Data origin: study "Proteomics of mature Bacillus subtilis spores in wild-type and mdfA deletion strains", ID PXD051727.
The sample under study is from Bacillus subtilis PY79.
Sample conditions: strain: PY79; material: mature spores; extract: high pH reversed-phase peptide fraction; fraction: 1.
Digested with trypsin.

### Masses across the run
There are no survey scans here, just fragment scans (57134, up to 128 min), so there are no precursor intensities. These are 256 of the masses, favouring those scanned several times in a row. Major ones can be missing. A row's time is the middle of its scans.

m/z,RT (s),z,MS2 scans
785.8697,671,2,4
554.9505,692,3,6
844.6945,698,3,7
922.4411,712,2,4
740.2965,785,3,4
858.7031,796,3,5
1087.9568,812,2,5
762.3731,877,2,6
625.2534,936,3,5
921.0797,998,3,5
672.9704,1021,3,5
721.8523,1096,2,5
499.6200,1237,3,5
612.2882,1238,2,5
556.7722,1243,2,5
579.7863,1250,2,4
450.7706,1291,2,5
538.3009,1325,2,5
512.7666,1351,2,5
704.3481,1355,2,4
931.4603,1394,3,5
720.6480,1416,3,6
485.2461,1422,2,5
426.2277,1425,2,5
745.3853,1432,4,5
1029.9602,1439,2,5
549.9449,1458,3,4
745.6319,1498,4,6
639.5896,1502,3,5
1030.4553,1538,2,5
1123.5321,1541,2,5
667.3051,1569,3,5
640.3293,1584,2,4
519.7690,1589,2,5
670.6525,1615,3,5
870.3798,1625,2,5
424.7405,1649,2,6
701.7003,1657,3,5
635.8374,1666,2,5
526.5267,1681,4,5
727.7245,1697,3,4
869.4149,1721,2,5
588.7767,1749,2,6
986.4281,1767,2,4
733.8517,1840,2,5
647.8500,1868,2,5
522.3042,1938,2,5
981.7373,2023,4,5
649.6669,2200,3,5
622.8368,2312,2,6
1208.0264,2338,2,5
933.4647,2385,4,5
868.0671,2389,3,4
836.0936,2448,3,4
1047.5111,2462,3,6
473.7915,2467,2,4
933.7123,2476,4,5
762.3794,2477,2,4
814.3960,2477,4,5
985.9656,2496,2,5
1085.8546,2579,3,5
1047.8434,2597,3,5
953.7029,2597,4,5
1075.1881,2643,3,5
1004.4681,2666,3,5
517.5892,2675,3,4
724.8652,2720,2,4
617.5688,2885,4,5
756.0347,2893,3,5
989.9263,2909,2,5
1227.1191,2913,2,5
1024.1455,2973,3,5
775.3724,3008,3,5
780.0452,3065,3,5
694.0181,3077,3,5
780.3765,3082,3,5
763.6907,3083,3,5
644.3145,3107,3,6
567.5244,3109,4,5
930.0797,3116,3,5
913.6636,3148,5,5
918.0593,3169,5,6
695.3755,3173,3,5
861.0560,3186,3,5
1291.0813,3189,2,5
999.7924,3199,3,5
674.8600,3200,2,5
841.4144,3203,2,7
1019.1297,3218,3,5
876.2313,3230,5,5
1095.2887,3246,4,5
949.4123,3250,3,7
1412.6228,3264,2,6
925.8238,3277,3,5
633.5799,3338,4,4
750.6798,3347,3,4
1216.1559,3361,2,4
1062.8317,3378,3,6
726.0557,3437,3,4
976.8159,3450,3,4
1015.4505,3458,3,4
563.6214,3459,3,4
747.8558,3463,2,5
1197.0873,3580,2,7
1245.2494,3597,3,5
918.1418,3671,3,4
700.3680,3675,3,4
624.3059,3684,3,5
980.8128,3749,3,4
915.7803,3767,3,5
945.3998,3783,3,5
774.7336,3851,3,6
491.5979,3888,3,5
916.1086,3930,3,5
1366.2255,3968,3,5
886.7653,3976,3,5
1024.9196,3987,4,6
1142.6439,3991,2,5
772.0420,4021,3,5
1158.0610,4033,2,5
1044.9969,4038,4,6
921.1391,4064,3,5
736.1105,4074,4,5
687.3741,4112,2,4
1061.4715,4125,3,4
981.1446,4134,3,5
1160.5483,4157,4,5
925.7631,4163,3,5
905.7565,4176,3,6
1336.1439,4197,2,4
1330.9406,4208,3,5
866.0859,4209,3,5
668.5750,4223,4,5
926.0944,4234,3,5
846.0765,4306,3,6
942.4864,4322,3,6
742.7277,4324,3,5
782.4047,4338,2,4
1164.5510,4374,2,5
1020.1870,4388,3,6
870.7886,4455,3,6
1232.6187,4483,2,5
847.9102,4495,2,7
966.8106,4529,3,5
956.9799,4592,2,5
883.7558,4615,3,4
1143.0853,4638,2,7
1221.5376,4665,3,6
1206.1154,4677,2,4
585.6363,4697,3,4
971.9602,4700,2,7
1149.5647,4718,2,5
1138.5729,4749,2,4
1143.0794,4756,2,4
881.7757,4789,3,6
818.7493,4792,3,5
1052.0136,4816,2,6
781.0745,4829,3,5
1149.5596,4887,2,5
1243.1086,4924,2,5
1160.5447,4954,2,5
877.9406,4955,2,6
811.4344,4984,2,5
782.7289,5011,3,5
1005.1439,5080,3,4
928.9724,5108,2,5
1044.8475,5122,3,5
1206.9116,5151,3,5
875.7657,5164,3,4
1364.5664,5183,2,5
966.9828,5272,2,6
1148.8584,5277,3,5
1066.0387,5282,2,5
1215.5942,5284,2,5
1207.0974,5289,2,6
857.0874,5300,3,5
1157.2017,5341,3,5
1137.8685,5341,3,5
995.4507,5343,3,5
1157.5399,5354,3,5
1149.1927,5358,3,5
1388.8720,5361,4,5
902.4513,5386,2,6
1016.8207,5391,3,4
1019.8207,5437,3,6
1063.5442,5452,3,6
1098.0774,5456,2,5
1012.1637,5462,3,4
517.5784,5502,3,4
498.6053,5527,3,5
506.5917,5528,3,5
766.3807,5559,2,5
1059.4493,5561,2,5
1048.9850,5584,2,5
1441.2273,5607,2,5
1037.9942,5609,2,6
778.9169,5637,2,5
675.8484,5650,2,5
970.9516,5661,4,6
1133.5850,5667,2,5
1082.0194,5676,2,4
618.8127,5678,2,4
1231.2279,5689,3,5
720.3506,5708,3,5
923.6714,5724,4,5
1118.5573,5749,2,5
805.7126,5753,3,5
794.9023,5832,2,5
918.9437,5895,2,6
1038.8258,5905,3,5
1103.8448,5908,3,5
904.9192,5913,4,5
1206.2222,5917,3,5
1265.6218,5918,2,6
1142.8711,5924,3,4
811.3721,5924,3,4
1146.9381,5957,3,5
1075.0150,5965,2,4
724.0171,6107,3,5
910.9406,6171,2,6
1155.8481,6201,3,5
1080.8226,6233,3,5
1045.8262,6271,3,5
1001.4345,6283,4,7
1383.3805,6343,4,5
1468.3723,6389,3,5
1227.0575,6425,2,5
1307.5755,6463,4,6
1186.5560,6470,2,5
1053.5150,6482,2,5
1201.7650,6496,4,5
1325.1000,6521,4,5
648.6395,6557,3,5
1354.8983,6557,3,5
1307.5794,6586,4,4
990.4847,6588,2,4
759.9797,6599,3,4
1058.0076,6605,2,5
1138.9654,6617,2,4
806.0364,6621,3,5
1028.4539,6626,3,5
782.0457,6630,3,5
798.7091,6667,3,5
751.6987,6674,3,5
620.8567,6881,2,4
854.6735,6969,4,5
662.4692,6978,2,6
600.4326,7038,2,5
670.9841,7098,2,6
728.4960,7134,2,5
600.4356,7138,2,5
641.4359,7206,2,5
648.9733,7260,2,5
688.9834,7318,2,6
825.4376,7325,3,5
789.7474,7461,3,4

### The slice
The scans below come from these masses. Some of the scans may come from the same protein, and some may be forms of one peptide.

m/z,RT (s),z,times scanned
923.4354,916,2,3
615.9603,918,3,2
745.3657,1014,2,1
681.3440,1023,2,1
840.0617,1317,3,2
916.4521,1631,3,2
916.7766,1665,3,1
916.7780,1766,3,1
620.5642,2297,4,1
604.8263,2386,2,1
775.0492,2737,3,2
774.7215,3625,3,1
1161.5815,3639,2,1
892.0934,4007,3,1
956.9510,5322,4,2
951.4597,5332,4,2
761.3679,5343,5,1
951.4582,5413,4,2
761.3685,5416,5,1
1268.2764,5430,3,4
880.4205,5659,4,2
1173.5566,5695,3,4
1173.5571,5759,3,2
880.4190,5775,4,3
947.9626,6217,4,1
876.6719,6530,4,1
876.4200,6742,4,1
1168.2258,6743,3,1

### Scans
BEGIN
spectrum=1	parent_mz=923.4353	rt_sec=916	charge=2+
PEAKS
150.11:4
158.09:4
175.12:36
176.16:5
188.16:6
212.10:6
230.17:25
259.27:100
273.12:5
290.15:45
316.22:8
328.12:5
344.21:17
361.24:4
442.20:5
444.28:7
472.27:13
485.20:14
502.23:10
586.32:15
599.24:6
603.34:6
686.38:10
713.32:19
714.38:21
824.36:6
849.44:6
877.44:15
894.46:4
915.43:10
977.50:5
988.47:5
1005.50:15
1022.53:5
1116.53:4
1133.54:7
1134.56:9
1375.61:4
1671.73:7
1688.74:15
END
Annotated peaks: 175.12 y1, 290.15 y2, 502.23 y4, 713.32 y6, 344.21 b1, 472.27 b2, 586.32 b3, 714.38 b4, 877.44 b5, 1005.50 b6, 158.09 y1-17, 273.12 y2-17, 485.20 y4-17, 599.24 y5-17, 824.36 y7-17, 988.47 b6-17, 1116.53 b7-17, 316.22 a1, 444.28 a2, 686.38 a4, 849.44 a5, 977.50 a6, 212.10 PN internal, 328.12 PDD internal, 230.17 intact tag
Suggested sequence: (tmt)-NQNQYQQPNPDDR [almost certain, 99%]
Protein: Small, acid-soluble spore protein Tlp (tlp, Q45060)

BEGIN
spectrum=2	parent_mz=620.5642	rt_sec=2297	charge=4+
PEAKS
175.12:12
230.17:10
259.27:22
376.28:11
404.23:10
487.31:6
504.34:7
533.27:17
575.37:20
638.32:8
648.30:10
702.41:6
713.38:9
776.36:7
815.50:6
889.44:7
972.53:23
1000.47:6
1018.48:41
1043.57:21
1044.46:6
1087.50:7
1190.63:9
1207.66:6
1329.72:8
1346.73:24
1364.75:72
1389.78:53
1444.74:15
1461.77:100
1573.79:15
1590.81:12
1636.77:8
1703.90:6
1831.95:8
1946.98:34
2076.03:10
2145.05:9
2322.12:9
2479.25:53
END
Annotated peaks: 175.12 y1, 404.23 y4, 533.27 y5, 648.30 y6, 776.36 y7, 889.44 y8, 1018.48 y9, 1636.77 y14, 972.53 b6, 1043.57 b7, 1190.63 b8, 1346.73 b9, 1461.77 b10, 1590.81 b11, 1703.90 b12, 1831.95 b13, 1946.98 b14, 2076.03 b15, 1000.47 y9-18, 713.38 b4-17, 1329.72 b9-17, 1444.74 b10-17, 1573.79 b11-17, 2145.05 b16-18, 2479.25 parent, 230.17 intact tag
Suggested sequence: (tmt)-REQSIEAFRDEIQDESAAR [almost certain, 99%]
Protein: Small, acid-soluble spore protein Tlp (tlp, Q45060) (or a close relative)

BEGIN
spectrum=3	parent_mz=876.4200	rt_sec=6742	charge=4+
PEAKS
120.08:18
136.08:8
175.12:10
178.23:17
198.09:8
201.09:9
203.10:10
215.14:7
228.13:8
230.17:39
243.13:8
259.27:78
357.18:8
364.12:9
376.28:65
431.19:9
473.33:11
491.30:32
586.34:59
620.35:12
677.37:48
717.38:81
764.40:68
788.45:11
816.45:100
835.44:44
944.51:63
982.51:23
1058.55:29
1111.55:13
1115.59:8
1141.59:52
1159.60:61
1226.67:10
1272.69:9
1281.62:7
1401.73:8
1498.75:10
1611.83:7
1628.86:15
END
Annotated peaks: 376.28 y1, 491.30 y2, 620.35 y3, 677.37 y4, 764.40 y5, 835.44 y6, 982.51 y7, 1111.55 y8, 586.34 b3, 717.38 b4, 816.45 b5, 944.51 b6, 1058.55 b7, 1159.60 b8, 1272.69 b9, 1401.73 b10, 1628.86 b12, 1281.62 y10-64, 1141.59 b8-18, 1498.75 b11-17, 1611.83 b12-17, 788.45 a5, 201.09 EA internal, 215.14 TI internal, 228.13 VQ internal, 243.13 IE internal, 357.18 IEN internal, 364.12 SM(ox)E internal, 120.08 immonium F, 230.17 intact tag
Suggested sequence: (tmt)-LQDMVQNTIENIEEAEASM(ox)EFASGEDK(tmt) [almost certain, 99%]
Protein: Small, acid-soluble spore protein Tlp (tlp, Q45060)

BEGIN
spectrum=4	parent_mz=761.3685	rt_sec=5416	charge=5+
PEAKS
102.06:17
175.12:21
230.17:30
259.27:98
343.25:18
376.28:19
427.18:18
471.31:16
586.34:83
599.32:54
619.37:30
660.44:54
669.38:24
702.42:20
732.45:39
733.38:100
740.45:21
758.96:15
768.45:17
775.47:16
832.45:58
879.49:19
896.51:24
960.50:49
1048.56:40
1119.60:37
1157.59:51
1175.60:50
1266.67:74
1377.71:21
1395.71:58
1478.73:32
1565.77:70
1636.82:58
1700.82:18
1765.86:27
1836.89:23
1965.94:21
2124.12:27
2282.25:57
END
Annotated peaks: 175.12 y1, 660.44 y3, 775.47 y4, 1048.56 y7, 1119.60 y8, 1266.67 y9, 1395.71 y10, 1700.82 y13, 343.25 b1, 471.31 b2, 586.34 b3, 733.38 b4, 832.45 b5, 960.50 b6, 1175.60 b8, 1377.71 y10-18, 1565.77 y12-64, 1636.82 y13-64, 1765.86 y14-64, 1836.89 y15-64, 1965.94 y16-64, 669.38 b4-64, 768.45 b5-64, 896.51 b6-64, 1157.59 b8-18, 102.06 immonium E, 230.17 intact tag
Suggested sequence: (tmt)-LQDM(ox)VQNTIENIEEAEASM(ox)EFASGEDK(tmt)QR [almost certain, 99%]
Protein: Small, acid-soluble spore protein Tlp (tlp, Q45060)

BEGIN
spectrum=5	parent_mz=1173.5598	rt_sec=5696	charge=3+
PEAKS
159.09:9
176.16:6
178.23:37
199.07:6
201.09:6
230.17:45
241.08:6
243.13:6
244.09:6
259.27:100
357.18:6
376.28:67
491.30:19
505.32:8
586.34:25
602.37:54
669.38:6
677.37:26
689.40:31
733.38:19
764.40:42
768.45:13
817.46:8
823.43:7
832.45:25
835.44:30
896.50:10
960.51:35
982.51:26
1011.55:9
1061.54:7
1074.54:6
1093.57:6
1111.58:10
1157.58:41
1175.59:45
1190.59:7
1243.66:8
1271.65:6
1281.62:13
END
Compared with scan 3, this peptide measures about 16.01 Da heavier. Shared peaks include that scan's b3, y1, y2, y4, y5, y6 and y7. Moved by the same mass: that scan's b4 to 733.38, b5 to 832.45, b6 to 960.51, b7 to 1074.54, b8 to 1175.59.
Annotated peaks: 376.28 y1, 491.30 y2, 677.37 y4, 764.40 y5, 835.44 y6, 982.51 y7, 586.34 b3, 733.38 b4, 832.45 b5, 960.51 b6, 1074.54 b7, 1175.59 b8, 1281.62 y10-64, 669.38 b4-64, 768.45 b5-64, 896.50 b6-64, 1157.58 b8-18, 1271.65 b9-17, 201.09 EA internal, 243.13 IE internal, 244.09 QD internal, 357.18 IEN internal, 230.17 intact tag
Suggested sequence: (tmt)-LQDM(ox)VQNTIENIEEAEASM(ox)EFASGEDK(tmt) [highly likely, 90%]
Protein: Small, acid-soluble spore protein Tlp (tlp, Q45060)

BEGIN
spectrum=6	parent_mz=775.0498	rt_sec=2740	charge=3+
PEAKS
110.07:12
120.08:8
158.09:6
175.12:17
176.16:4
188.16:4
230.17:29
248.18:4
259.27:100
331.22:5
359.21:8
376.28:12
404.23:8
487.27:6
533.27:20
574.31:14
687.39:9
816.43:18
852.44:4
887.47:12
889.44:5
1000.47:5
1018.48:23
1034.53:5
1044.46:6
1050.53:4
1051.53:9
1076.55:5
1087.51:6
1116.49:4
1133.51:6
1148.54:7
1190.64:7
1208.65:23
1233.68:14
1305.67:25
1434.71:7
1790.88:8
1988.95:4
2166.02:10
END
Compared with scan 2, the neutral mass is about 156.10 Da lighter. The peaks in common include that scan's y1, y4, y5, y8 and y9. Shifted by that mass: that scan's b6 to 816.43 (b5 here), b7 to 887.47 (b6 here), b9 to 1190.64 (b8 here), b10 to 1305.67 (b9 here), b11 to 1434.71 (b10 here).
Annotated peaks: 175.12 y1, 404.23 y4, 533.27 y5, 889.44 y8, 1018.48 y9, 1133.51 y10, 359.21 b1, 487.27 b2, 574.31 b3, 687.39 b4, 816.43 b5, 887.47 b6, 1190.64 b8, 1305.67 b9, 1434.71 b10, 1790.88 b13, 158.09 y1-17, 1000.47 y9-18, 1116.49 y10-17, 1988.95 b15-18, 331.22 a1, 120.08 immonium F, 230.17 intact tag
Suggested sequence: (tmt)-EQSIEAFRDEIQDESAAR [almost certain, 99%]
Protein: Small, acid-soluble spore protein Tlp (tlp, Q45060) (or a close relative)

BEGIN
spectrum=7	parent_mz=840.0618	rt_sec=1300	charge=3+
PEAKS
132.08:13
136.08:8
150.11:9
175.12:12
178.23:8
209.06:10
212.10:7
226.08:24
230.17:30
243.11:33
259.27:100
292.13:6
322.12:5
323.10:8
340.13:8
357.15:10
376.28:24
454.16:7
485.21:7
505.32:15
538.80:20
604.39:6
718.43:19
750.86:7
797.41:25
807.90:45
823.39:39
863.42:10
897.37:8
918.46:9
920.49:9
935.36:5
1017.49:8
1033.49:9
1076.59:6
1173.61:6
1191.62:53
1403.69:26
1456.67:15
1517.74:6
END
Annotated peaks: 376.28 y1, 505.32 y2, 604.39 y3, 718.43 y4, 920.49 y6, 1076.59 y7, 538.80 y7^2, 1191.62 y8, 1403.69 y10, 1517.74 y11, 807.90 y12^2, 1017.49 y15^2, 243.11 b2, 357.15 b3, 485.21 b4, 1173.61 y8-18, 750.86 y11-17^2, 863.42 y13-17^2, 226.08 b2-17, 340.13 b3-17, 212.10 PN internal, 292.13 QY internal, 136.08 immonium Y, 230.17 intact tag
Suggested sequence: NQNQYQQPNPDDRSDNVEK(tmt) [almost certain, 99%]
Protein: Small, acid-soluble spore protein Tlp (tlp, Q45060)

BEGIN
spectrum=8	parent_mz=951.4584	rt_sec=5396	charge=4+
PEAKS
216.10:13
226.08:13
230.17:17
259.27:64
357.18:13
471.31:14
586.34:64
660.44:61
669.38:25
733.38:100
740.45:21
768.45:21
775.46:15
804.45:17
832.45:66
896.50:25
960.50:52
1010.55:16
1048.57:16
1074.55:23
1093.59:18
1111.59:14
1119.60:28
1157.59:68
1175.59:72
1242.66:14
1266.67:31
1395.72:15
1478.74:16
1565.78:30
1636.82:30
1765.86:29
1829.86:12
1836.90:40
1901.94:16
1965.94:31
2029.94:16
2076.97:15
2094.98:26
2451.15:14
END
Same neutral mass as scan 4, at another charge and at about the same time. Shared peaks include scan 4's b5, b6, b8, y3, y4, y7, y8 and y9.
Annotated peaks: 660.44 y3, 775.46 y4, 1048.57 y7, 1119.60 y8, 1266.67 y9, 1829.86 y14, 2029.94 y16, 471.31 b2, 586.34 b3, 733.38 b4, 832.45 b5, 960.50 b6, 1074.55 b7, 1175.59 b8, 1478.74 y11-64, 1565.78 y12-64, 1636.82 y13-64, 1765.86 y14-64, 1836.90 y15-64, 1965.94 y16-64, 2094.98 y17-64, 2451.15 y20-64, 669.38 b4-64, 768.45 b5-64, 896.50 b6-64, 1010.55 b7-64, 1111.59 b8-64, 1157.59 b8-18, 804.45 a5, 216.10 NT internal, 357.18 IEN internal, 230.17 intact tag
Suggested sequence: (tmt)-LQDM(ox)VQNTIENIEEAEASM(ox)EFASGEDK(tmt)QR [almost certain, 99%]
Protein: Small, acid-soluble spore protein Tlp (tlp, Q45060)

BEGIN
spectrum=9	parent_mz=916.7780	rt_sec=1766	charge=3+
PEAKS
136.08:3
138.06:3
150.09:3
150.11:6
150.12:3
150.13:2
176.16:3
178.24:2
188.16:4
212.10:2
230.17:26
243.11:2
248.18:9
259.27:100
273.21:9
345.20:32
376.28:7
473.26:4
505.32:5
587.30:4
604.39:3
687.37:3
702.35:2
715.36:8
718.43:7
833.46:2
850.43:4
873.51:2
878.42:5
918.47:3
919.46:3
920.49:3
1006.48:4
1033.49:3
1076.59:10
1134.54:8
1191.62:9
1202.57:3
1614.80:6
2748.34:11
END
Compared with scan 7, this peptide measures about 230.15 Da heavier. Recurring here: that scan's y1, y2, y3, y4, y6, y7 and y8. Moved by the same mass: that scan's b2 to 473.26, b3 to 587.30, b4 to 715.36.
Annotated peaks: 376.28 y1, 505.32 y2, 604.39 y3, 718.43 y4, 833.46 y5, 920.49 y6, 1076.59 y7, 1191.62 y8, 702.35 y10^2, 1614.80 y12, 1202.57 y18^2, 345.20 b1, 473.26 b2, 587.30 b3, 715.36 b4, 878.42 b5, 1006.48 b6, 1134.54 b7, 687.37 a4, 850.43 a5, 2748.34 parent, 136.08 immonium Y, 230.17 intact tag
Suggested sequence: (tmt)-N(deam)QNQYQQPNPDDRSDNVEK(tmt) [almost certain, 99%]
Protein: Small, acid-soluble spore protein Tlp (tlp, Q45060)

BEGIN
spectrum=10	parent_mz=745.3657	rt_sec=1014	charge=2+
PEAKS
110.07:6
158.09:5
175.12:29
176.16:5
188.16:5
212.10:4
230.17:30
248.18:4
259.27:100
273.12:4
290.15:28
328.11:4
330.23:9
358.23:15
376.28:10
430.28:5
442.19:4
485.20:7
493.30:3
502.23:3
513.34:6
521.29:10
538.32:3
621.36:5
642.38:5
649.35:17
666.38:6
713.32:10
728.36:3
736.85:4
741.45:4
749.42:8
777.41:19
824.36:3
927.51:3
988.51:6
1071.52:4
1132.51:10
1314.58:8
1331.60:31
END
Against scan 1, this peptide measures about 356.14 Da lighter. Recurring here: scan 1's y1, y2, y4 and y6. Moved by the same mass: that scan's b4 to 358.23 (b1 here), b5 to 521.29 (b2 here), b6 to 649.35 (b3 here).
Annotated peaks: 175.12 y1, 290.15 y2, 502.23 y4, 713.32 y6, 1132.51 y9, 358.23 b1, 521.29 b2, 649.35 b3, 777.41 b4, 988.51 b6, 158.09 y1-17, 273.12 y2-17, 485.20 y4-17, 824.36 y7-17, 330.23 a1, 493.30 a2, 621.36 a3, 749.42 a4, 736.85 parent-17^2, 212.10 PN internal, 328.11 PDD internal, 230.17 intact tag
Suggested sequence: (tmt)-QYQQPNPDDR [almost certain, 99%]
Protein: Small, acid-soluble spore protein Tlp (tlp, Q45060)

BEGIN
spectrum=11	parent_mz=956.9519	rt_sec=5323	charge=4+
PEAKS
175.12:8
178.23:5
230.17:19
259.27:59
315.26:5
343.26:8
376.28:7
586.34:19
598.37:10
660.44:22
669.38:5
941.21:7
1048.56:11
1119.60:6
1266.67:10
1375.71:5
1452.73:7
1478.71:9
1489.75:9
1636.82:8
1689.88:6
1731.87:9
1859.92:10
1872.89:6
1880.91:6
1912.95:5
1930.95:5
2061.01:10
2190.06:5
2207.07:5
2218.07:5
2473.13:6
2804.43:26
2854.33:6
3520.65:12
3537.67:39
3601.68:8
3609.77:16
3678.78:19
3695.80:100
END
Annotated peaks: 175.12 y1, 660.44 y3, 1048.56 y7, 1119.60 y8, 1266.67 y9, 343.26 b1, 586.34 b3, 669.38 b4-64, 315.26 a1, 230.17 intact tag
Suggested sequence: (tmt)-LQDM(ox)VQNTIENIEEAEASMEFASGEDK(tmt)QR plus a potassium ion in place of a proton (+37.956 Da), site not determined [less likely, 30%]; alternatively (tmt)-LQDMVQNTIENIEEAEASM(ox)EFASGEDK(tmt)QR with a potassium ion in place of a proton (+37.956 Da); the site is not settled [less likely, 10%]; alternatively other [about even, 60%]
Same sequence; the site is what is uncertain.
Protein: Small, acid-soluble spore protein Tlp (tlp, Q45060), if the peptide is right

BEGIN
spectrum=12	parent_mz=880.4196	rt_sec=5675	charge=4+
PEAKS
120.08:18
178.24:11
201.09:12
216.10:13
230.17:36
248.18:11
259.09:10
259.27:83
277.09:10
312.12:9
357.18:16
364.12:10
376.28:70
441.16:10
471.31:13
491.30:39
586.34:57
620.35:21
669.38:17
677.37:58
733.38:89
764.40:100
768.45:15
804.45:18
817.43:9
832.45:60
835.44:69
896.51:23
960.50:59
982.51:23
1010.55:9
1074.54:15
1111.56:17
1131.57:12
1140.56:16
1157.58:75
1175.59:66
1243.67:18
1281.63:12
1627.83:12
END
The same neutral mass as scan 5, at another charge and at about the same time. Recurring here: scan 5's b7, b8, y1, y2, y4, y5, y6 and y7.
Annotated peaks: 376.28 y1, 491.30 y2, 620.35 y3, 677.37 y4, 764.40 y5, 835.44 y6, 982.51 y7, 1111.56 y8, 471.31 b2, 586.34 b3, 733.38 b4, 832.45 b5, 960.50 b6, 1074.54 b7, 1175.59 b8, 817.43 y6-18, 669.38 b4-64, 768.45 b5-64, 896.51 b6-64, 1010.55 b7-64, 1157.58 b8-18, 1627.83 b12-17, 804.45 a5, 201.09 EA internal, 216.10 NT internal, 259.09 EE internal, 277.09 M(ox)E internal, 357.18 IEN internal, 364.12 SM(ox)E internal, 120.08 immonium F, 230.17 intact tag
Suggested sequence: (tmt)-LQDM(ox)VQNTIENIEEAEASM(ox)EFASGEDK(tmt) [almost certain, 99%]
Protein: Small, acid-soluble spore protein Tlp (tlp, Q45060)

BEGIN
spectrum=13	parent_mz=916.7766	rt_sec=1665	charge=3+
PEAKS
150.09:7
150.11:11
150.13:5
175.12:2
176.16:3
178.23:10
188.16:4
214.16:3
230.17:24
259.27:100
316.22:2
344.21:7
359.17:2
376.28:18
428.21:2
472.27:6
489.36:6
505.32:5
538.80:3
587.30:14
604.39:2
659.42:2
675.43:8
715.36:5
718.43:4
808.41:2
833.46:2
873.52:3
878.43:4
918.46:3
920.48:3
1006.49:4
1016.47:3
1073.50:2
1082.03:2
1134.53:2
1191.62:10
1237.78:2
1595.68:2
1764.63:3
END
Same precursor as scan 9, but 2 min earlier. A modification may sit on another residue here, which would move the fragments between the two sites. Shared peaks include scan 9's b7, y1, y2, y3, y4, y5, y6 and y8.
Annotated peaks: 376.28 y1, 505.32 y2, 604.39 y3, 718.43 y4, 833.46 y5, 920.48 y6, 538.80 y7^2, 1191.62 y8, 344.21 b1, 472.27 b2, 587.30 b3, 715.36 b4, 878.43 b5, 1006.49 b6, 1134.53 b7, 316.22 a1, 359.17 DRS internal, 230.17 intact tag
Suggested sequence: (tmt)-NQN(deam)QYQQPNPDDRSDNVEK(tmt) [almost certain, 98%]
Protein: Small, acid-soluble spore protein Tlp (tlp, Q45060)

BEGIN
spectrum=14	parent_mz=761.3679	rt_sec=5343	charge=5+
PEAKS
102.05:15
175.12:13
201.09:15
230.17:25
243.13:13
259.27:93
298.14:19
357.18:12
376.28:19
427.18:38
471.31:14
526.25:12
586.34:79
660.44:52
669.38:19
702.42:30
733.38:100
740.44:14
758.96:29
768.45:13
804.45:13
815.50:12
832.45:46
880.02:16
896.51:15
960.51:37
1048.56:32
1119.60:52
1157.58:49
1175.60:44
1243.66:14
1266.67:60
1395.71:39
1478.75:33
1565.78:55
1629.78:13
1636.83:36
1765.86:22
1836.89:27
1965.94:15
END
Same neutral mass as scan 8, in a different charge state. The peaks in common include that scan's b4, b5, b6, b8, y3, y7, y8 and y9.
Annotated peaks: 175.12 y1, 660.44 y3, 1048.56 y7, 1119.60 y8, 1266.67 y9, 1395.71 y10, 1629.78 y12, 471.31 b2, 586.34 b3, 733.38 b4, 832.45 b5, 960.51 b6, 1175.60 b8, 1478.75 y11-64, 1565.78 y12-64, 1765.86 y14-64, 1836.89 y15-64, 1965.94 y16-64, 669.38 b4-64, 768.45 b5-64, 896.51 b6-64, 1157.58 b8-18, 804.45 a5, 201.09 EA internal, 243.13 IE internal, 357.18 IEN internal, 102.05 immonium E, 230.17 intact tag
Suggested sequence: (tmt)-LQDM(ox)VQNTIENIEEAEASM(ox)EFASGEDK(tmt)QR [highly likely, 90%]
Protein: Small, acid-soluble spore protein Tlp (tlp, Q45060)

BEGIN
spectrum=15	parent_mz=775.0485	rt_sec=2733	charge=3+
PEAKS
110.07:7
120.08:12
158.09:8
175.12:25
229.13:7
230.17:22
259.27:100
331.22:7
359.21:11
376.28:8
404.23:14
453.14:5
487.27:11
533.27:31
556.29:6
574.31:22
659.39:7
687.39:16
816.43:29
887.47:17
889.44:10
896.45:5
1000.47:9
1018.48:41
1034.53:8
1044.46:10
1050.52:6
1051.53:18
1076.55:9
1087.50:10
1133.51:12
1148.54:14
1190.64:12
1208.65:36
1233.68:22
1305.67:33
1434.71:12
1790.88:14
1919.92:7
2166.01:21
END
The same precursor as scan 6 and at about the same time. Shared peaks include scan 6's b10, b13, y1, y4, y5, y8, y9 and y10.
Annotated peaks: 175.12 y1, 404.23 y4, 533.27 y5, 889.44 y8, 1018.48 y9, 1133.51 y10, 359.21 b1, 487.27 b2, 574.31 b3, 687.39 b4, 816.43 b5, 887.47 b6, 1190.64 b8, 1305.67 b9, 1434.71 b10, 1790.88 b13, 1919.92 b14, 158.09 y1-17, 229.13 y2-17, 1000.47 y9-18, 556.29 b3-18, 331.22 a1, 659.39 a4, 120.08 immonium F, 230.17 intact tag
Suggested sequence: (tmt)-EQSIEAFRDEIQDESAAR [almost certain, 99%]
Protein: Small, acid-soluble spore protein Tlp (tlp, Q45060) (or a close relative)

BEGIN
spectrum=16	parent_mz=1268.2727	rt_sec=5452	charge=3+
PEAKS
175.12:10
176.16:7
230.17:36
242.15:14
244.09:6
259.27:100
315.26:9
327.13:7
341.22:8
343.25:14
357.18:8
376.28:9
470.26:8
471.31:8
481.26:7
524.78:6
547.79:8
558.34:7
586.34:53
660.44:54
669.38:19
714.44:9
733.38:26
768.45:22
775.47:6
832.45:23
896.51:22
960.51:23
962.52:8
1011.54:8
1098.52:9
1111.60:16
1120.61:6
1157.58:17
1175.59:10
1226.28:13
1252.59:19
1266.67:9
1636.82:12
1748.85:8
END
The same neutral mass as scan 14, in a different charge state, but 2 min later. Shared peaks include that scan's b3, b4, b5, b6, b8, y1, y3 and y9.
Annotated peaks: 175.12 y1, 660.44 y3, 775.47 y4, 481.26 y6^2, 524.78 y7^2, 1266.67 y9, 343.25 b1, 471.31 b2, 586.34 b3, 733.38 b4, 832.45 b5, 960.51 b6, 1175.59 b8, 1636.82 y13-64, 669.38 b4-64, 768.45 b5-64, 896.51 b6-64, 1111.60 b8-64, 1157.58 b8-18, 315.26 a1, 558.34 a3, 244.09 QD internal, 357.18 IEN internal, 470.26 IENI internal, 230.17 intact tag
Suggested sequence: (tmt)-LQDM(ox)VQNTIENIEEAEASM(ox)EFASGEDK(tmt)QR [highly likely, 90%]
Protein: Small, acid-soluble spore protein Tlp (tlp, Q45060)

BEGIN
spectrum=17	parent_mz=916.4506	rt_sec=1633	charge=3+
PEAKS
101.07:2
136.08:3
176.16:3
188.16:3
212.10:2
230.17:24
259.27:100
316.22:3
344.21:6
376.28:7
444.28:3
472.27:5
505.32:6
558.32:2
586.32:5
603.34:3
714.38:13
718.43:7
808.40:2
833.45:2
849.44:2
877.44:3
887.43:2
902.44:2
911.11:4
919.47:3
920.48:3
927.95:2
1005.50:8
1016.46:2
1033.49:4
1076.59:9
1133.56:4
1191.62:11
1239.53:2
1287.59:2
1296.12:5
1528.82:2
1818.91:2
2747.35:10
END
Compared with scan 7, this peptide measures about 229.17 Da heavier. Recurring here: that scan's y1, y2, y4, y6, y7 and y8. Moved by the same mass: that scan's b2 to 472.27, b3 to 586.32, b4 to 714.38.
Annotated peaks: 376.28 y1, 505.32 y2, 718.43 y4, 833.45 y5, 920.48 y6, 1076.59 y7, 1191.62 y8, 344.21 b1, 472.27 b2, 586.32 b3, 714.38 b4, 877.44 b5, 1005.50 b6, 1133.56 b7, 316.22 a1, 444.28 a2, 558.32 a3, 849.44 a5, 2747.35 parent, 101.07 immonium Q, 136.08 immonium Y, 230.17 intact tag
Suggested sequence: (tmt)-NQNQYQQPNPDDRSDNVEK(tmt) [almost certain, 99%]
Protein: Small, acid-soluble spore protein Tlp (tlp, Q45060)

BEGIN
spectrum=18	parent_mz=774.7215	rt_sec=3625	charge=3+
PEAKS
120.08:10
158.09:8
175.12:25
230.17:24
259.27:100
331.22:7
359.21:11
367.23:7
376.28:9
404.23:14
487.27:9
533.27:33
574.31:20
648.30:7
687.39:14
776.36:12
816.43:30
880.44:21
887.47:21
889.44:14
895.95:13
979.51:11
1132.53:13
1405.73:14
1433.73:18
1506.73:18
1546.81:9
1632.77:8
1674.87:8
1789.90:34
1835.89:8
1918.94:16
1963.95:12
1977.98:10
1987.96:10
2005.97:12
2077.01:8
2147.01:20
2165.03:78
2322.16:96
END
Annotated peaks: 175.12 y1, 404.23 y4, 533.27 y5, 648.30 y6, 776.36 y7, 889.44 y8, 1132.53 y10, 1506.73 y13, 1835.89 y16, 1963.95 y17, 359.21 b1, 487.27 b2, 574.31 b3, 687.39 b4, 816.43 b5, 887.47 b6, 1433.73 b10, 1546.81 b11, 1674.87 b12, 1789.90 b13, 1918.94 b14, 2005.97 b15, 2077.01 b16, 158.09 y1-17, 1987.96 b15-18, 331.22 a1, 1405.73 a10, 1977.98 a15, 2322.16 parent, 120.08 immonium F, 230.17 intact tag
Suggested sequence: (tmt)-EQSIEAFRNEIQDESAAR [almost certain, 99%]
Protein: Small, acid-soluble spore protein Tlp (tlp, Q45060)

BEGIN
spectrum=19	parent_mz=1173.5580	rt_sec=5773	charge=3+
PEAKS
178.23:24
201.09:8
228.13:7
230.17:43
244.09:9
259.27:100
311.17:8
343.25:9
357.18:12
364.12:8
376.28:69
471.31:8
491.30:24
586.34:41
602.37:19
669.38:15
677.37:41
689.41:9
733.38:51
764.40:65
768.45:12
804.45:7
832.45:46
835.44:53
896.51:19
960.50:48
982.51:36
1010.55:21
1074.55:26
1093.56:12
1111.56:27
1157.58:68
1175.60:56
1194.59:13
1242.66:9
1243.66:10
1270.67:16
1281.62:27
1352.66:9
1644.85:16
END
Same neutral mass as scan 12, in a different charge state, but 2 min later. Shared peaks include scan 12's b8, y1, y2, y4, y5, y6, y7 and y8.
Annotated peaks: 376.28 y1, 491.30 y2, 677.37 y4, 764.40 y5, 835.44 y6, 982.51 y7, 1111.56 y8, 343.25 b1, 471.31 b2, 586.34 b3, 733.38 b4, 832.45 b5, 960.50 b6, 1074.55 b7, 1175.60 b8, 1644.85 b12, 1194.59 y9-64, 1281.62 y10-64, 1352.66 y11-64, 669.38 b4-64, 768.45 b5-64, 896.51 b6-64, 1010.55 b7-64, 1157.58 b8-18, 1270.67 b9-18, 804.45 a5, 201.09 EA internal, 228.13 VQ internal, 244.09 QD internal, 357.18 IEN internal, 364.12 SM(ox)E internal, 230.17 intact tag
Suggested sequence: (tmt)-LQDM(ox)VQNTIENIEEAEASM(ox)EFASGEDK(tmt) [almost certain, 99%]
Protein: Small, acid-soluble spore protein Tlp (tlp, Q45060)

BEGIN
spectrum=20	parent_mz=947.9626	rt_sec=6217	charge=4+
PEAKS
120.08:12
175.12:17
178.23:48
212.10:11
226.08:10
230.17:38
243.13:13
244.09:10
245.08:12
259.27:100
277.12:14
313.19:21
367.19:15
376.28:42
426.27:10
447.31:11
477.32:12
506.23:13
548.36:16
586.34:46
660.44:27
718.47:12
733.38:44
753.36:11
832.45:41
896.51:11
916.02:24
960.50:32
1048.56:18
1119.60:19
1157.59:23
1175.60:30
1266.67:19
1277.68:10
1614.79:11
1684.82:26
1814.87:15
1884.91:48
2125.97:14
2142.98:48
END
Annotated peaks: 175.12 y1, 660.44 y3, 1048.56 y7, 1119.60 y8, 1266.67 y9, 1684.82 y13, 1884.91 y15, 2142.98 y17, 586.34 b3, 733.38 b4, 832.45 b5, 960.50 b6, 1175.60 b8, 2125.97 y17-17, 896.51 b6-64, 1157.59 b8-18, 243.13 IE internal, 244.09 QD internal, 245.08 ED internal, 277.12 EF internal, 120.08 immonium F, 230.17 intact tag
Suggested sequence: (tmt)-LQDM(ox)VQNTIENIEEAEASMEFASGEDK(tmt)QR via the M+2 peak [highly likely, 90%]
Protein: Small, acid-soluble spore protein Tlp (tlp, Q45060)

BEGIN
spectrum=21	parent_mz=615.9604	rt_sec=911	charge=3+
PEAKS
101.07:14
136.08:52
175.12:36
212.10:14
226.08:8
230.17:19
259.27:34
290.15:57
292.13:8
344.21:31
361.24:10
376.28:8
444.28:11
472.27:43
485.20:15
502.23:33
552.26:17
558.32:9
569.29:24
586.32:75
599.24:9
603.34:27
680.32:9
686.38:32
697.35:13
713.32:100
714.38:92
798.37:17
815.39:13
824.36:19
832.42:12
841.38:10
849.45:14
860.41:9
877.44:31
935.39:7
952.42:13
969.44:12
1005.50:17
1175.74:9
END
The same neutral mass as scan 1, at another charge and at about the same time. Shared peaks include scan 1's b3, b4, b5, b6, y1, y2, y4 and y6.
Annotated peaks: 175.12 y1, 290.15 y2, 502.23 y4, 713.32 y6, 841.38 y7, 969.44 y8, 344.21 b1, 472.27 b2, 586.32 b3, 714.38 b4, 877.44 b5, 1005.50 b6, 485.20 y4-17, 599.24 y5-17, 824.36 y7-17, 952.42 y8-17, 569.29 b3-17, 697.35 b4-17, 860.41 b5-17, 444.28 a2, 558.32 a3, 686.38 a4, 849.45 a5, 212.10 PN internal, 292.13 QY internal, 101.07 immonium Q, 136.08 immonium Y, 230.17 intact tag
Suggested sequence: (tmt)-NQNQYQQPNPDDR [almost certain, 99%]
Protein: Small, acid-soluble spore protein Tlp (tlp, Q45060)

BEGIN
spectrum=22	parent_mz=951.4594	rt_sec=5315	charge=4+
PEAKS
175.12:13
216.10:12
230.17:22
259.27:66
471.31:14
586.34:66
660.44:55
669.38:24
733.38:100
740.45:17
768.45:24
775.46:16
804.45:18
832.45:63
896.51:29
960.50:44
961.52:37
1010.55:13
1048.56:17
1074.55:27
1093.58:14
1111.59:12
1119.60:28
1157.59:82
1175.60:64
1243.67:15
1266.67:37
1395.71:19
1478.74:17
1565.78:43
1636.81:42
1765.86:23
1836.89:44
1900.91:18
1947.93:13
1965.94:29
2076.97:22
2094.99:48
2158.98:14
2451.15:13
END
Same neutral mass as scan 4, in a different charge state, but 2 min earlier. The peaks in common include that scan's b8, y1, y3, y4, y7, y8, y9 and y10.
Annotated peaks: 175.12 y1, 660.44 y3, 775.46 y4, 961.52 y6, 1048.56 y7, 1119.60 y8, 1266.67 y9, 1395.71 y10, 1900.91 y15, 2158.98 y17, 471.31 b2, 586.34 b3, 733.38 b4, 832.45 b5, 960.50 b6, 1074.55 b7, 1175.60 b8, 1478.74 y11-64, 1565.78 y12-64, 1636.81 y13-64, 1765.86 y14-64, 1836.89 y15-64, 1965.94 y16-64, 2094.99 y17-64, 2451.15 y20-64, 669.38 b4-64, 768.45 b5-64, 896.51 b6-64, 1010.55 b7-64, 1111.59 b8-64, 1157.59 b8-18, 804.45 a5, 216.10 NT internal, 230.17 intact tag
Suggested sequence: (tmt)-LQDM(ox)VQNTIENIEEAEASM(ox)EFASGEDK(tmt)QR [almost certain, 99%]
Protein: Small, acid-soluble spore protein Tlp (tlp, Q45060)

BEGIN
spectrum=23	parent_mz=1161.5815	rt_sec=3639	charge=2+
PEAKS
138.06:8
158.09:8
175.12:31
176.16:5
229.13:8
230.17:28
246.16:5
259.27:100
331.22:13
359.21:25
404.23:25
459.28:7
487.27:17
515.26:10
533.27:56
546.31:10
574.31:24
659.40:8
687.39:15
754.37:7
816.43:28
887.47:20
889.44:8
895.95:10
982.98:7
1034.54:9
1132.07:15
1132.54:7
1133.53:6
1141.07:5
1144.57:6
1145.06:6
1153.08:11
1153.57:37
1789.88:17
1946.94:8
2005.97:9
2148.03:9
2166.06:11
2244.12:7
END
The same neutral mass as scan 18, in a different charge state and at about the same time. Shared peaks include scan 18's b5, b6, b13, b15, y1, y4, y5 and y8.
Annotated peaks: 175.12 y1, 246.16 y2, 404.23 y4, 533.27 y5, 889.44 y8, 359.21 b1, 487.27 b2, 574.31 b3, 687.39 b4, 816.43 b5, 887.47 b6, 1034.54 b7, 1789.88 b13, 2005.97 b15, 2148.03 b17, 158.09 y1-17, 229.13 y2-17, 515.26 y5-18, 1946.94 y17-17, 331.22 a1, 459.28 a2, 546.31 a3, 659.40 a4, 1153.08 parent-17^2, 230.17 intact tag
Suggested sequence: (tmt)-EQSIEAFRNEIQDESAAR [almost certain, 99%]
Protein: Small, acid-soluble spore protein Tlp (tlp, Q45060)

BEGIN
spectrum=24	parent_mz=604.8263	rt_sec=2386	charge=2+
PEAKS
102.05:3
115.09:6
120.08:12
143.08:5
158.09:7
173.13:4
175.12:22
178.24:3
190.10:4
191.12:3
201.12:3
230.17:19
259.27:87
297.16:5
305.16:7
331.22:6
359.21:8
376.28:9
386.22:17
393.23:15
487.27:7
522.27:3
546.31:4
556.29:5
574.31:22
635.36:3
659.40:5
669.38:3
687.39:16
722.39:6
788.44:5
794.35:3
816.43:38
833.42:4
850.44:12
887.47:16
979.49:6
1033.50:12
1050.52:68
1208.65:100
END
Compared with scan 18, this peptide measures about 1113.50 Da lighter. The peaks in common include scan 18's b1, b2, b3, b4, b5, b6 and y1. Shifted by that mass: that scan's y13 to 393.23 (y3 here), y16 to 722.39 (y6 here), y17 to 850.44 (y7 here).
Annotated peaks: 175.12 y1, 393.23 y3, 522.27 y4, 635.36 y5, 722.39 y6, 850.44 y7, 359.21 b1, 487.27 b2, 574.31 b3, 687.39 b4, 816.43 b5, 887.47 b6, 158.09 y1-17, 305.16 y2-17, 833.42 y7-17, 556.29 b3-18, 669.38 b4-18, 331.22 a1, 546.31 a3, 659.40 a4, 788.44 a5, 1208.65 parent, 102.05 immonium E, 120.08 immonium F, 230.17 intact tag
Suggested sequence: (tmt)-EQSIEAFR [almost certain, 99%]
Protein: Small, acid-soluble spore protein Tlp (tlp, Q45060)

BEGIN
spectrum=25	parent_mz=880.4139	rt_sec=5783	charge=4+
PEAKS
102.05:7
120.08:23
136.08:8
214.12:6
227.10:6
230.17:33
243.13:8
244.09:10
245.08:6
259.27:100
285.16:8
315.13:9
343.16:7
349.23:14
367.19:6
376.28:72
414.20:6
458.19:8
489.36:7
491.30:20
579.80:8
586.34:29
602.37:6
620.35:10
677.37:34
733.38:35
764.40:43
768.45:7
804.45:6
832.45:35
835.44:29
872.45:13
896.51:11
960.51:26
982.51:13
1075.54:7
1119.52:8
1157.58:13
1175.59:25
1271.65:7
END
The same precursor as scan 12, but 2 min later. The peaks in common include scan 12's b8, y1, y2, y3, y4, y5, y6 and y7.
Annotated peaks: 376.28 y1, 491.30 y2, 620.35 y3, 677.37 y4, 764.40 y5, 835.44 y6, 982.51 y7, 586.34 b3, 733.38 b4, 832.45 b5, 960.51 b6, 1175.59 b8, 768.45 b5-64, 896.51 b6-64, 1157.58 b8-18, 1271.65 b9-17, 804.45 a5, 243.13 IE internal, 244.09 QD internal, 245.08 ED internal, 102.05 immonium E, 120.08 immonium F, 230.17 intact tag
Suggested sequence: (tmt)-LQDM(ox)VQNTIENIEEAEASM(ox)EFASGEDK(tmt) [highly likely, 90%]
Protein: Small, acid-soluble spore protein Tlp (tlp, Q45060)

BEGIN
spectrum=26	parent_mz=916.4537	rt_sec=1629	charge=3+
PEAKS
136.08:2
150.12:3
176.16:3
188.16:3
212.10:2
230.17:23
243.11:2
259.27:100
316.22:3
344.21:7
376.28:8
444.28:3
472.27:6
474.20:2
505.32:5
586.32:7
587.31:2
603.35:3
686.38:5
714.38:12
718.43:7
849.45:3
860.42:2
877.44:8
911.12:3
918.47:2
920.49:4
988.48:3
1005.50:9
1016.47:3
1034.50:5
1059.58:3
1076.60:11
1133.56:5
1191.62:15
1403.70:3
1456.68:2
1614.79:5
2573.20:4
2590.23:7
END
The same precursor as scan 17 and at about the same time. Shared peaks include that scan's b6, b7, y1, y2, y4, y6, y7 and y8.
Annotated peaks: 376.28 y1, 505.32 y2, 718.43 y4, 920.49 y6, 1076.60 y7, 1191.62 y8, 1403.70 y10, 1614.79 y12, 344.21 b1, 472.27 b2, 586.32 b3, 714.38 b4, 877.44 b5, 1005.50 b6, 1133.56 b7, 1059.58 y7-17, 587.31 y8-18^2, 860.42 b5-17, 988.48 b6-17, 316.22 a1, 444.28 a2, 686.38 a4, 849.45 a5, 212.10 PN internal, 243.11 QN internal, 474.20 DDRS internal, 136.08 immonium Y, 230.17 intact tag
Suggested sequence: (tmt)-NQNQYQQPNPDDRSDNVEK(tmt) [almost certain, 99%]
Protein: Small, acid-soluble spore protein Tlp (tlp, Q45060)

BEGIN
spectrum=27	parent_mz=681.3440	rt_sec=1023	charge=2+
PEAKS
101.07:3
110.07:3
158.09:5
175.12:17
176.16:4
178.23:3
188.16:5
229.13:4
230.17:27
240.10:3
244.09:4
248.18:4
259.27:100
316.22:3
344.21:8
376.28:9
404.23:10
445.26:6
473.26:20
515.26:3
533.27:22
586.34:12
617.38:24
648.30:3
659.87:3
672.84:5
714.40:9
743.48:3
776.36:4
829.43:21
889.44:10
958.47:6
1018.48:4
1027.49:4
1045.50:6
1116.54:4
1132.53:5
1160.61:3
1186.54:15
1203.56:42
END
Compared with scan 18, this peptide measures about 960.47 Da lighter. Shared peaks include that scan's y1, y4, y5, y6, y7 and y8. Moved by the same mass: scan 18's b10 to 473.26 (b2 here), b11 to 586.34 (b3 here), b12 to 714.40 (b4 here), b13 to 829.43 (b5 here), b14 to 958.47 (b6 here).
Annotated peaks: 175.12 y1, 404.23 y4, 533.27 y5, 648.30 y6, 776.36 y7, 889.44 y8, 1018.48 y9, 344.21 b1, 473.26 b2, 586.34 b3, 714.40 b4, 829.43 b5, 958.47 b6, 1045.50 b7, 1116.54 b8, 158.09 y1-17, 229.13 y2-17, 515.26 y5-18, 1027.49 b7-18, 316.22 a1, 445.26 a2, 672.84 parent-17^2, 244.09 QD internal, 101.07 immonium Q, 230.17 intact tag
Suggested sequence: (tmt)-NEIQDESAAR [almost certain, 99%]
Protein: Small, acid-soluble spore protein Tlp (tlp, Q45060)

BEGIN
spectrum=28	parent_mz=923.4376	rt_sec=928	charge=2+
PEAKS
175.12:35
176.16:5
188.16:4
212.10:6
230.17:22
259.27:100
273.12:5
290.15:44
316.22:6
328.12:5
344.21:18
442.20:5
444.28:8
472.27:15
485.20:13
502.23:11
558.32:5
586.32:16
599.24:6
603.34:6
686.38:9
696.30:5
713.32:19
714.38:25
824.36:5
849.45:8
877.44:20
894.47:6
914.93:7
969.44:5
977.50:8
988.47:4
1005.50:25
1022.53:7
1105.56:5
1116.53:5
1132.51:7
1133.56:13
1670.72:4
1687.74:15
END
The same neutral mass as scan 21, in a different charge state and at about the same time. The peaks in common include scan 21's b4, b5, b6, y1, y2, y4, y6 and y8.
Annotated peaks: 175.12 y1, 290.15 y2, 502.23 y4, 713.32 y6, 969.44 y8, 1132.51 y9, 344.21 b1, 472.27 b2, 586.32 b3, 714.38 b4, 877.44 b5, 1005.50 b6, 1133.56 b7, 273.12 y2-17, 485.20 y4-17, 599.24 y5-17, 696.30 y6-17, 824.36 y7-17, 988.47 b6-17, 1116.53 b7-17, 316.22 a1, 444.28 a2, 558.32 a3, 686.38 a4, 849.45 a5, 977.50 a6, 1105.56 a7, 914.93 parent-17^2, 212.10 PN internal, 328.12 PDD internal, 230.17 intact tag
Suggested sequence: (tmt)-NQNQYQQPNPDDR [almost certain, 99%]
Protein: Small, acid-soluble spore protein Tlp (tlp, Q45060)

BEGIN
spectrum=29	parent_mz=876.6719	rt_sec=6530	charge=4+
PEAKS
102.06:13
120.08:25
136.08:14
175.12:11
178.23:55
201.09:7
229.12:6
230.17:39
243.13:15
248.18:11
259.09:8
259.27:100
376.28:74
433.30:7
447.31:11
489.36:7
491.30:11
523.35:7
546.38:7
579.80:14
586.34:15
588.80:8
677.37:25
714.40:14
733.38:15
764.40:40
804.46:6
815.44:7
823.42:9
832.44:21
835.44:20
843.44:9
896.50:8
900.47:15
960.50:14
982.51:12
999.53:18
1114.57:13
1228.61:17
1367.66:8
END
Annotated peaks: 376.28 y1, 491.30 y2, 677.37 y4, 764.40 y5, 835.44 y6, 982.51 y7, 586.34 b3, 733.38 b4, 832.44 b5, 960.50 b6, 896.50 b6-64, 102.06 immonium E, 120.08 immonium F, 230.17 intact tag
Suggested sequence: (tmt)-LQDM(ox)VQNTIENIEEAEASMEFASGEDK(tmt) via the M+1 peak [about even, 60%]; alternatively (tmt)-LQDM(ox)VQN(deam)TIENIEEAEASMEFASGEDK(tmt) [less likely, 20%]; alternatively (tmt)-LQDM(ox)VQNTIEN(deam)IEEAEASMEFASGEDK(tmt) [less likely, 10%]
The 1 Da shift has two readings: isotope or deamidation.
Protein: Small, acid-soluble spore protein Tlp (tlp, Q45060)

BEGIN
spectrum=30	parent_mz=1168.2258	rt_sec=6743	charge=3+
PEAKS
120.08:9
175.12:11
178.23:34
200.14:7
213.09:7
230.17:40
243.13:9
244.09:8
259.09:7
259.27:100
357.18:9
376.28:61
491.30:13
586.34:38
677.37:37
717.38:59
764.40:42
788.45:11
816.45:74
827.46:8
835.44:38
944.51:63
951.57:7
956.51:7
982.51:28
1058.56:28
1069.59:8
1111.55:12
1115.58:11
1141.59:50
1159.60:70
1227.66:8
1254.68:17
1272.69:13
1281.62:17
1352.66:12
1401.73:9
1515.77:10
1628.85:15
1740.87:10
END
The same neutral mass as scan 3, at another charge and at about the same time. Recurring here: that scan's b12, y1, y2, y4, y5, y6, y7 and y8.
Annotated peaks: 376.28 y1, 491.30 y2, 677.37 y4, 764.40 y5, 835.44 y6, 982.51 y7, 1111.55 y8, 586.34 b3, 717.38 b4, 816.45 b5, 944.51 b6, 1058.56 b7, 1159.60 b8, 1272.69 b9, 1401.73 b10, 1515.77 b11, 1628.85 b12, 1281.62 y10-64, 1352.66 y11-64, 1141.59 b8-18, 1254.68 b9-18, 1740.87 b13-17, 788.45 a5, 243.13 IE internal, 244.09 QD internal, 259.09 EE internal, 357.18 IEN internal, 120.08 immonium F, 230.17 intact tag
Suggested sequence: (tmt)-LQDMVQNTIENIEEAEASM(ox)EFASGEDK(tmt) [almost certain, 99%]
Protein: Small, acid-soluble spore protein Tlp (tlp, Q45060)

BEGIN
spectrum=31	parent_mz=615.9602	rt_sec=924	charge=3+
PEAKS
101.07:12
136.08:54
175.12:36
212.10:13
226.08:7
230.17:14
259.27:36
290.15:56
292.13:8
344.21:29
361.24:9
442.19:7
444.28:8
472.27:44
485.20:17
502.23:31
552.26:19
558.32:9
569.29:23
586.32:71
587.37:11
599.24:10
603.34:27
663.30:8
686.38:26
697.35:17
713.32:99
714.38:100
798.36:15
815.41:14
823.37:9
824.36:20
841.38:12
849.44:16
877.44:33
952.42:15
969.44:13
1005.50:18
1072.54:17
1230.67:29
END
The same precursor as scan 21 and at about the same time. Recurring here: that scan's b5, b6, y1, y2, y4, y6, y7 and y8.
Annotated peaks: 175.12 y1, 290.15 y2, 502.23 y4, 713.32 y6, 841.38 y7, 969.44 y8, 344.21 b1, 472.27 b2, 586.32 b3, 714.38 b4, 877.44 b5, 1005.50 b6, 485.20 y4-17, 599.24 y5-17, 823.37 y7-18, 824.36 y7-17, 952.42 y8-17, 569.29 b3-17, 697.35 b4-17, 444.28 a2, 558.32 a3, 686.38 a4, 849.44 a5, 212.10 PN internal, 292.13 QY internal, 101.07 immonium Q, 136.08 immonium Y, 230.17 intact tag
Suggested sequence: (tmt)-NQNQYQQPNPDDR [almost certain, 99%]
Protein: Small, acid-soluble spore protein Tlp (tlp, Q45060)

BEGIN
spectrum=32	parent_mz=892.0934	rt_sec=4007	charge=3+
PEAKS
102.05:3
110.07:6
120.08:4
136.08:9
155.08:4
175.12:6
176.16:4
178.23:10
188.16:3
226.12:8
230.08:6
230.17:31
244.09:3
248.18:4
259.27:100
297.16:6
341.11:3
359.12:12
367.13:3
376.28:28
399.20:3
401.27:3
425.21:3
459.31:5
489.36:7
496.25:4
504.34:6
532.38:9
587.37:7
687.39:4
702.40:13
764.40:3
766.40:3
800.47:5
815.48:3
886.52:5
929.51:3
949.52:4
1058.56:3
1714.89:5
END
Compared with scan 3, the neutral mass is about 828.39 Da lighter. Shared peaks include scan 3's y1 and y5. Moved by the same mass: that scan's b12 to 800.47 (b5 here).
Annotated peaks: 376.28 y1, 764.40 y5, 687.39 b4, 800.47 b5, 929.51 b6, 1058.56 b7, 102.05 immonium E, 120.08 immonium F, 230.17 intact tag
Suggested sequence: (tmt)-TIENIEEAEASM(ox)EFASGEDK(tmt) [highly likely, 85%]; alternatively other [less likely, 15%]
Protein: Small, acid-soluble spore protein Tlp (tlp, Q45060)

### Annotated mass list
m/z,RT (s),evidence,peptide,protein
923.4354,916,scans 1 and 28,(tmt)-NQNQYQQPNPDDR,tlp
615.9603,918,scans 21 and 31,(tmt)-NQNQYQQPNPDDR,tlp
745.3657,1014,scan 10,(tmt)-QYQQPNPDDR,tlp
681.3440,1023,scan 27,(tmt)-NEIQDESAAR,tlp
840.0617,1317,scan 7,NQNQYQQPNPDDRSDNVEK(tmt),tlp
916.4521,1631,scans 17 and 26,(tmt)-NQNQYQQPNPDDRSDNVEK(tmt),tlp
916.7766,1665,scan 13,(tmt)-NQN(deam)QYQQPNPDDRSDNVEK(tmt),tlp
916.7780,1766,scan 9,(tmt)-N(deam)QNQYQQPNPDDRSDNVEK(tmt),tlp
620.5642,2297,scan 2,(tmt)-REQSIEAFRDEIQDESAAR,tlp (or a close relative)
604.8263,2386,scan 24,(tmt)-EQSIEAFR,tlp
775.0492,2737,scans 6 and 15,(tmt)-EQSIEAFRDEIQDESAAR,tlp (or a close relative)
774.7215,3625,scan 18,(tmt)-EQSIEAFRNEIQDESAAR,tlp
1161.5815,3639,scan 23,(tmt)-EQSIEAFRNEIQDESAAR,tlp
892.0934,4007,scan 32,(tmt)-TIENIEEAEASM(ox)EFASGEDK(tmt),tlp
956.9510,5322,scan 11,"(tmt)-LQDM(ox)VQNTIENIEEAEASMEFASGEDK(tmt)QR plus a potassium ion in place of a proton (+37.956 Da), site not determined (only a guess)","tlp, if the peptide is right"
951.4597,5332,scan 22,(tmt)-LQDM(ox)VQNTIENIEEAEASM(ox)EFASGEDK(tmt)QR,tlp
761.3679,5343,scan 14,(tmt)-LQDM(ox)VQNTIENIEEAEASM(ox)EFASGEDK(tmt)QR,tlp
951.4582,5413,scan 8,(tmt)-LQDM(ox)VQNTIENIEEAEASM(ox)EFASGEDK(tmt)QR,tlp
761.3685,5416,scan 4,(tmt)-LQDM(ox)VQNTIENIEEAEASM(ox)EFASGEDK(tmt)QR,tlp
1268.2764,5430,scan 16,(tmt)-LQDM(ox)VQNTIENIEEAEASM(ox)EFASGEDK(tmt)QR,tlp
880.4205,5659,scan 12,(tmt)-LQDM(ox)VQNTIENIEEAEASM(ox)EFASGEDK(tmt),tlp
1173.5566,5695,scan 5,(tmt)-LQDM(ox)VQNTIENIEEAEASM(ox)EFASGEDK(tmt),tlp
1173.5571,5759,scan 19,(tmt)-LQDM(ox)VQNTIENIEEAEASM(ox)EFASGEDK(tmt),tlp
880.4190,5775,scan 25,(tmt)-LQDM(ox)VQNTIENIEEAEASM(ox)EFASGEDK(tmt),tlp
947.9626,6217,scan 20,(tmt)-LQDM(ox)VQNTIENIEEAEASMEFASGEDK(tmt)QR via the M+2 peak,tlp
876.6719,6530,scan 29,(tmt)-LQDM(ox)VQNTIENIEEAEASMEFASGEDK(tmt) via the M+1 peak (uncertain),tlp
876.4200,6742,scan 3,(tmt)-LQDMVQNTIENIEEAEASM(ox)EFASGEDK(tmt),tlp
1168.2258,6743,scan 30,(tmt)-LQDMVQNTIENIEEAEASM(ox)EFASGEDK(tmt),tlp

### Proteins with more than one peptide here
- Scans 1, 2, 3, 4, 5, 6, 7, 8, 9, 10, 12, 13, 14, 15, 16, 17, 18, 19, 20, 21, 22, 23, 24, 25, 26, 27, 28, 29, 30, 31 and 32: 11 peptides of Small, acid-soluble spore protein Tlp (tlp, Q45060). These scans cover residues 4-51 and 59-77 of its 83 residues. 2 of the peptides could also come from a close relative. Scan 11 may belong here too.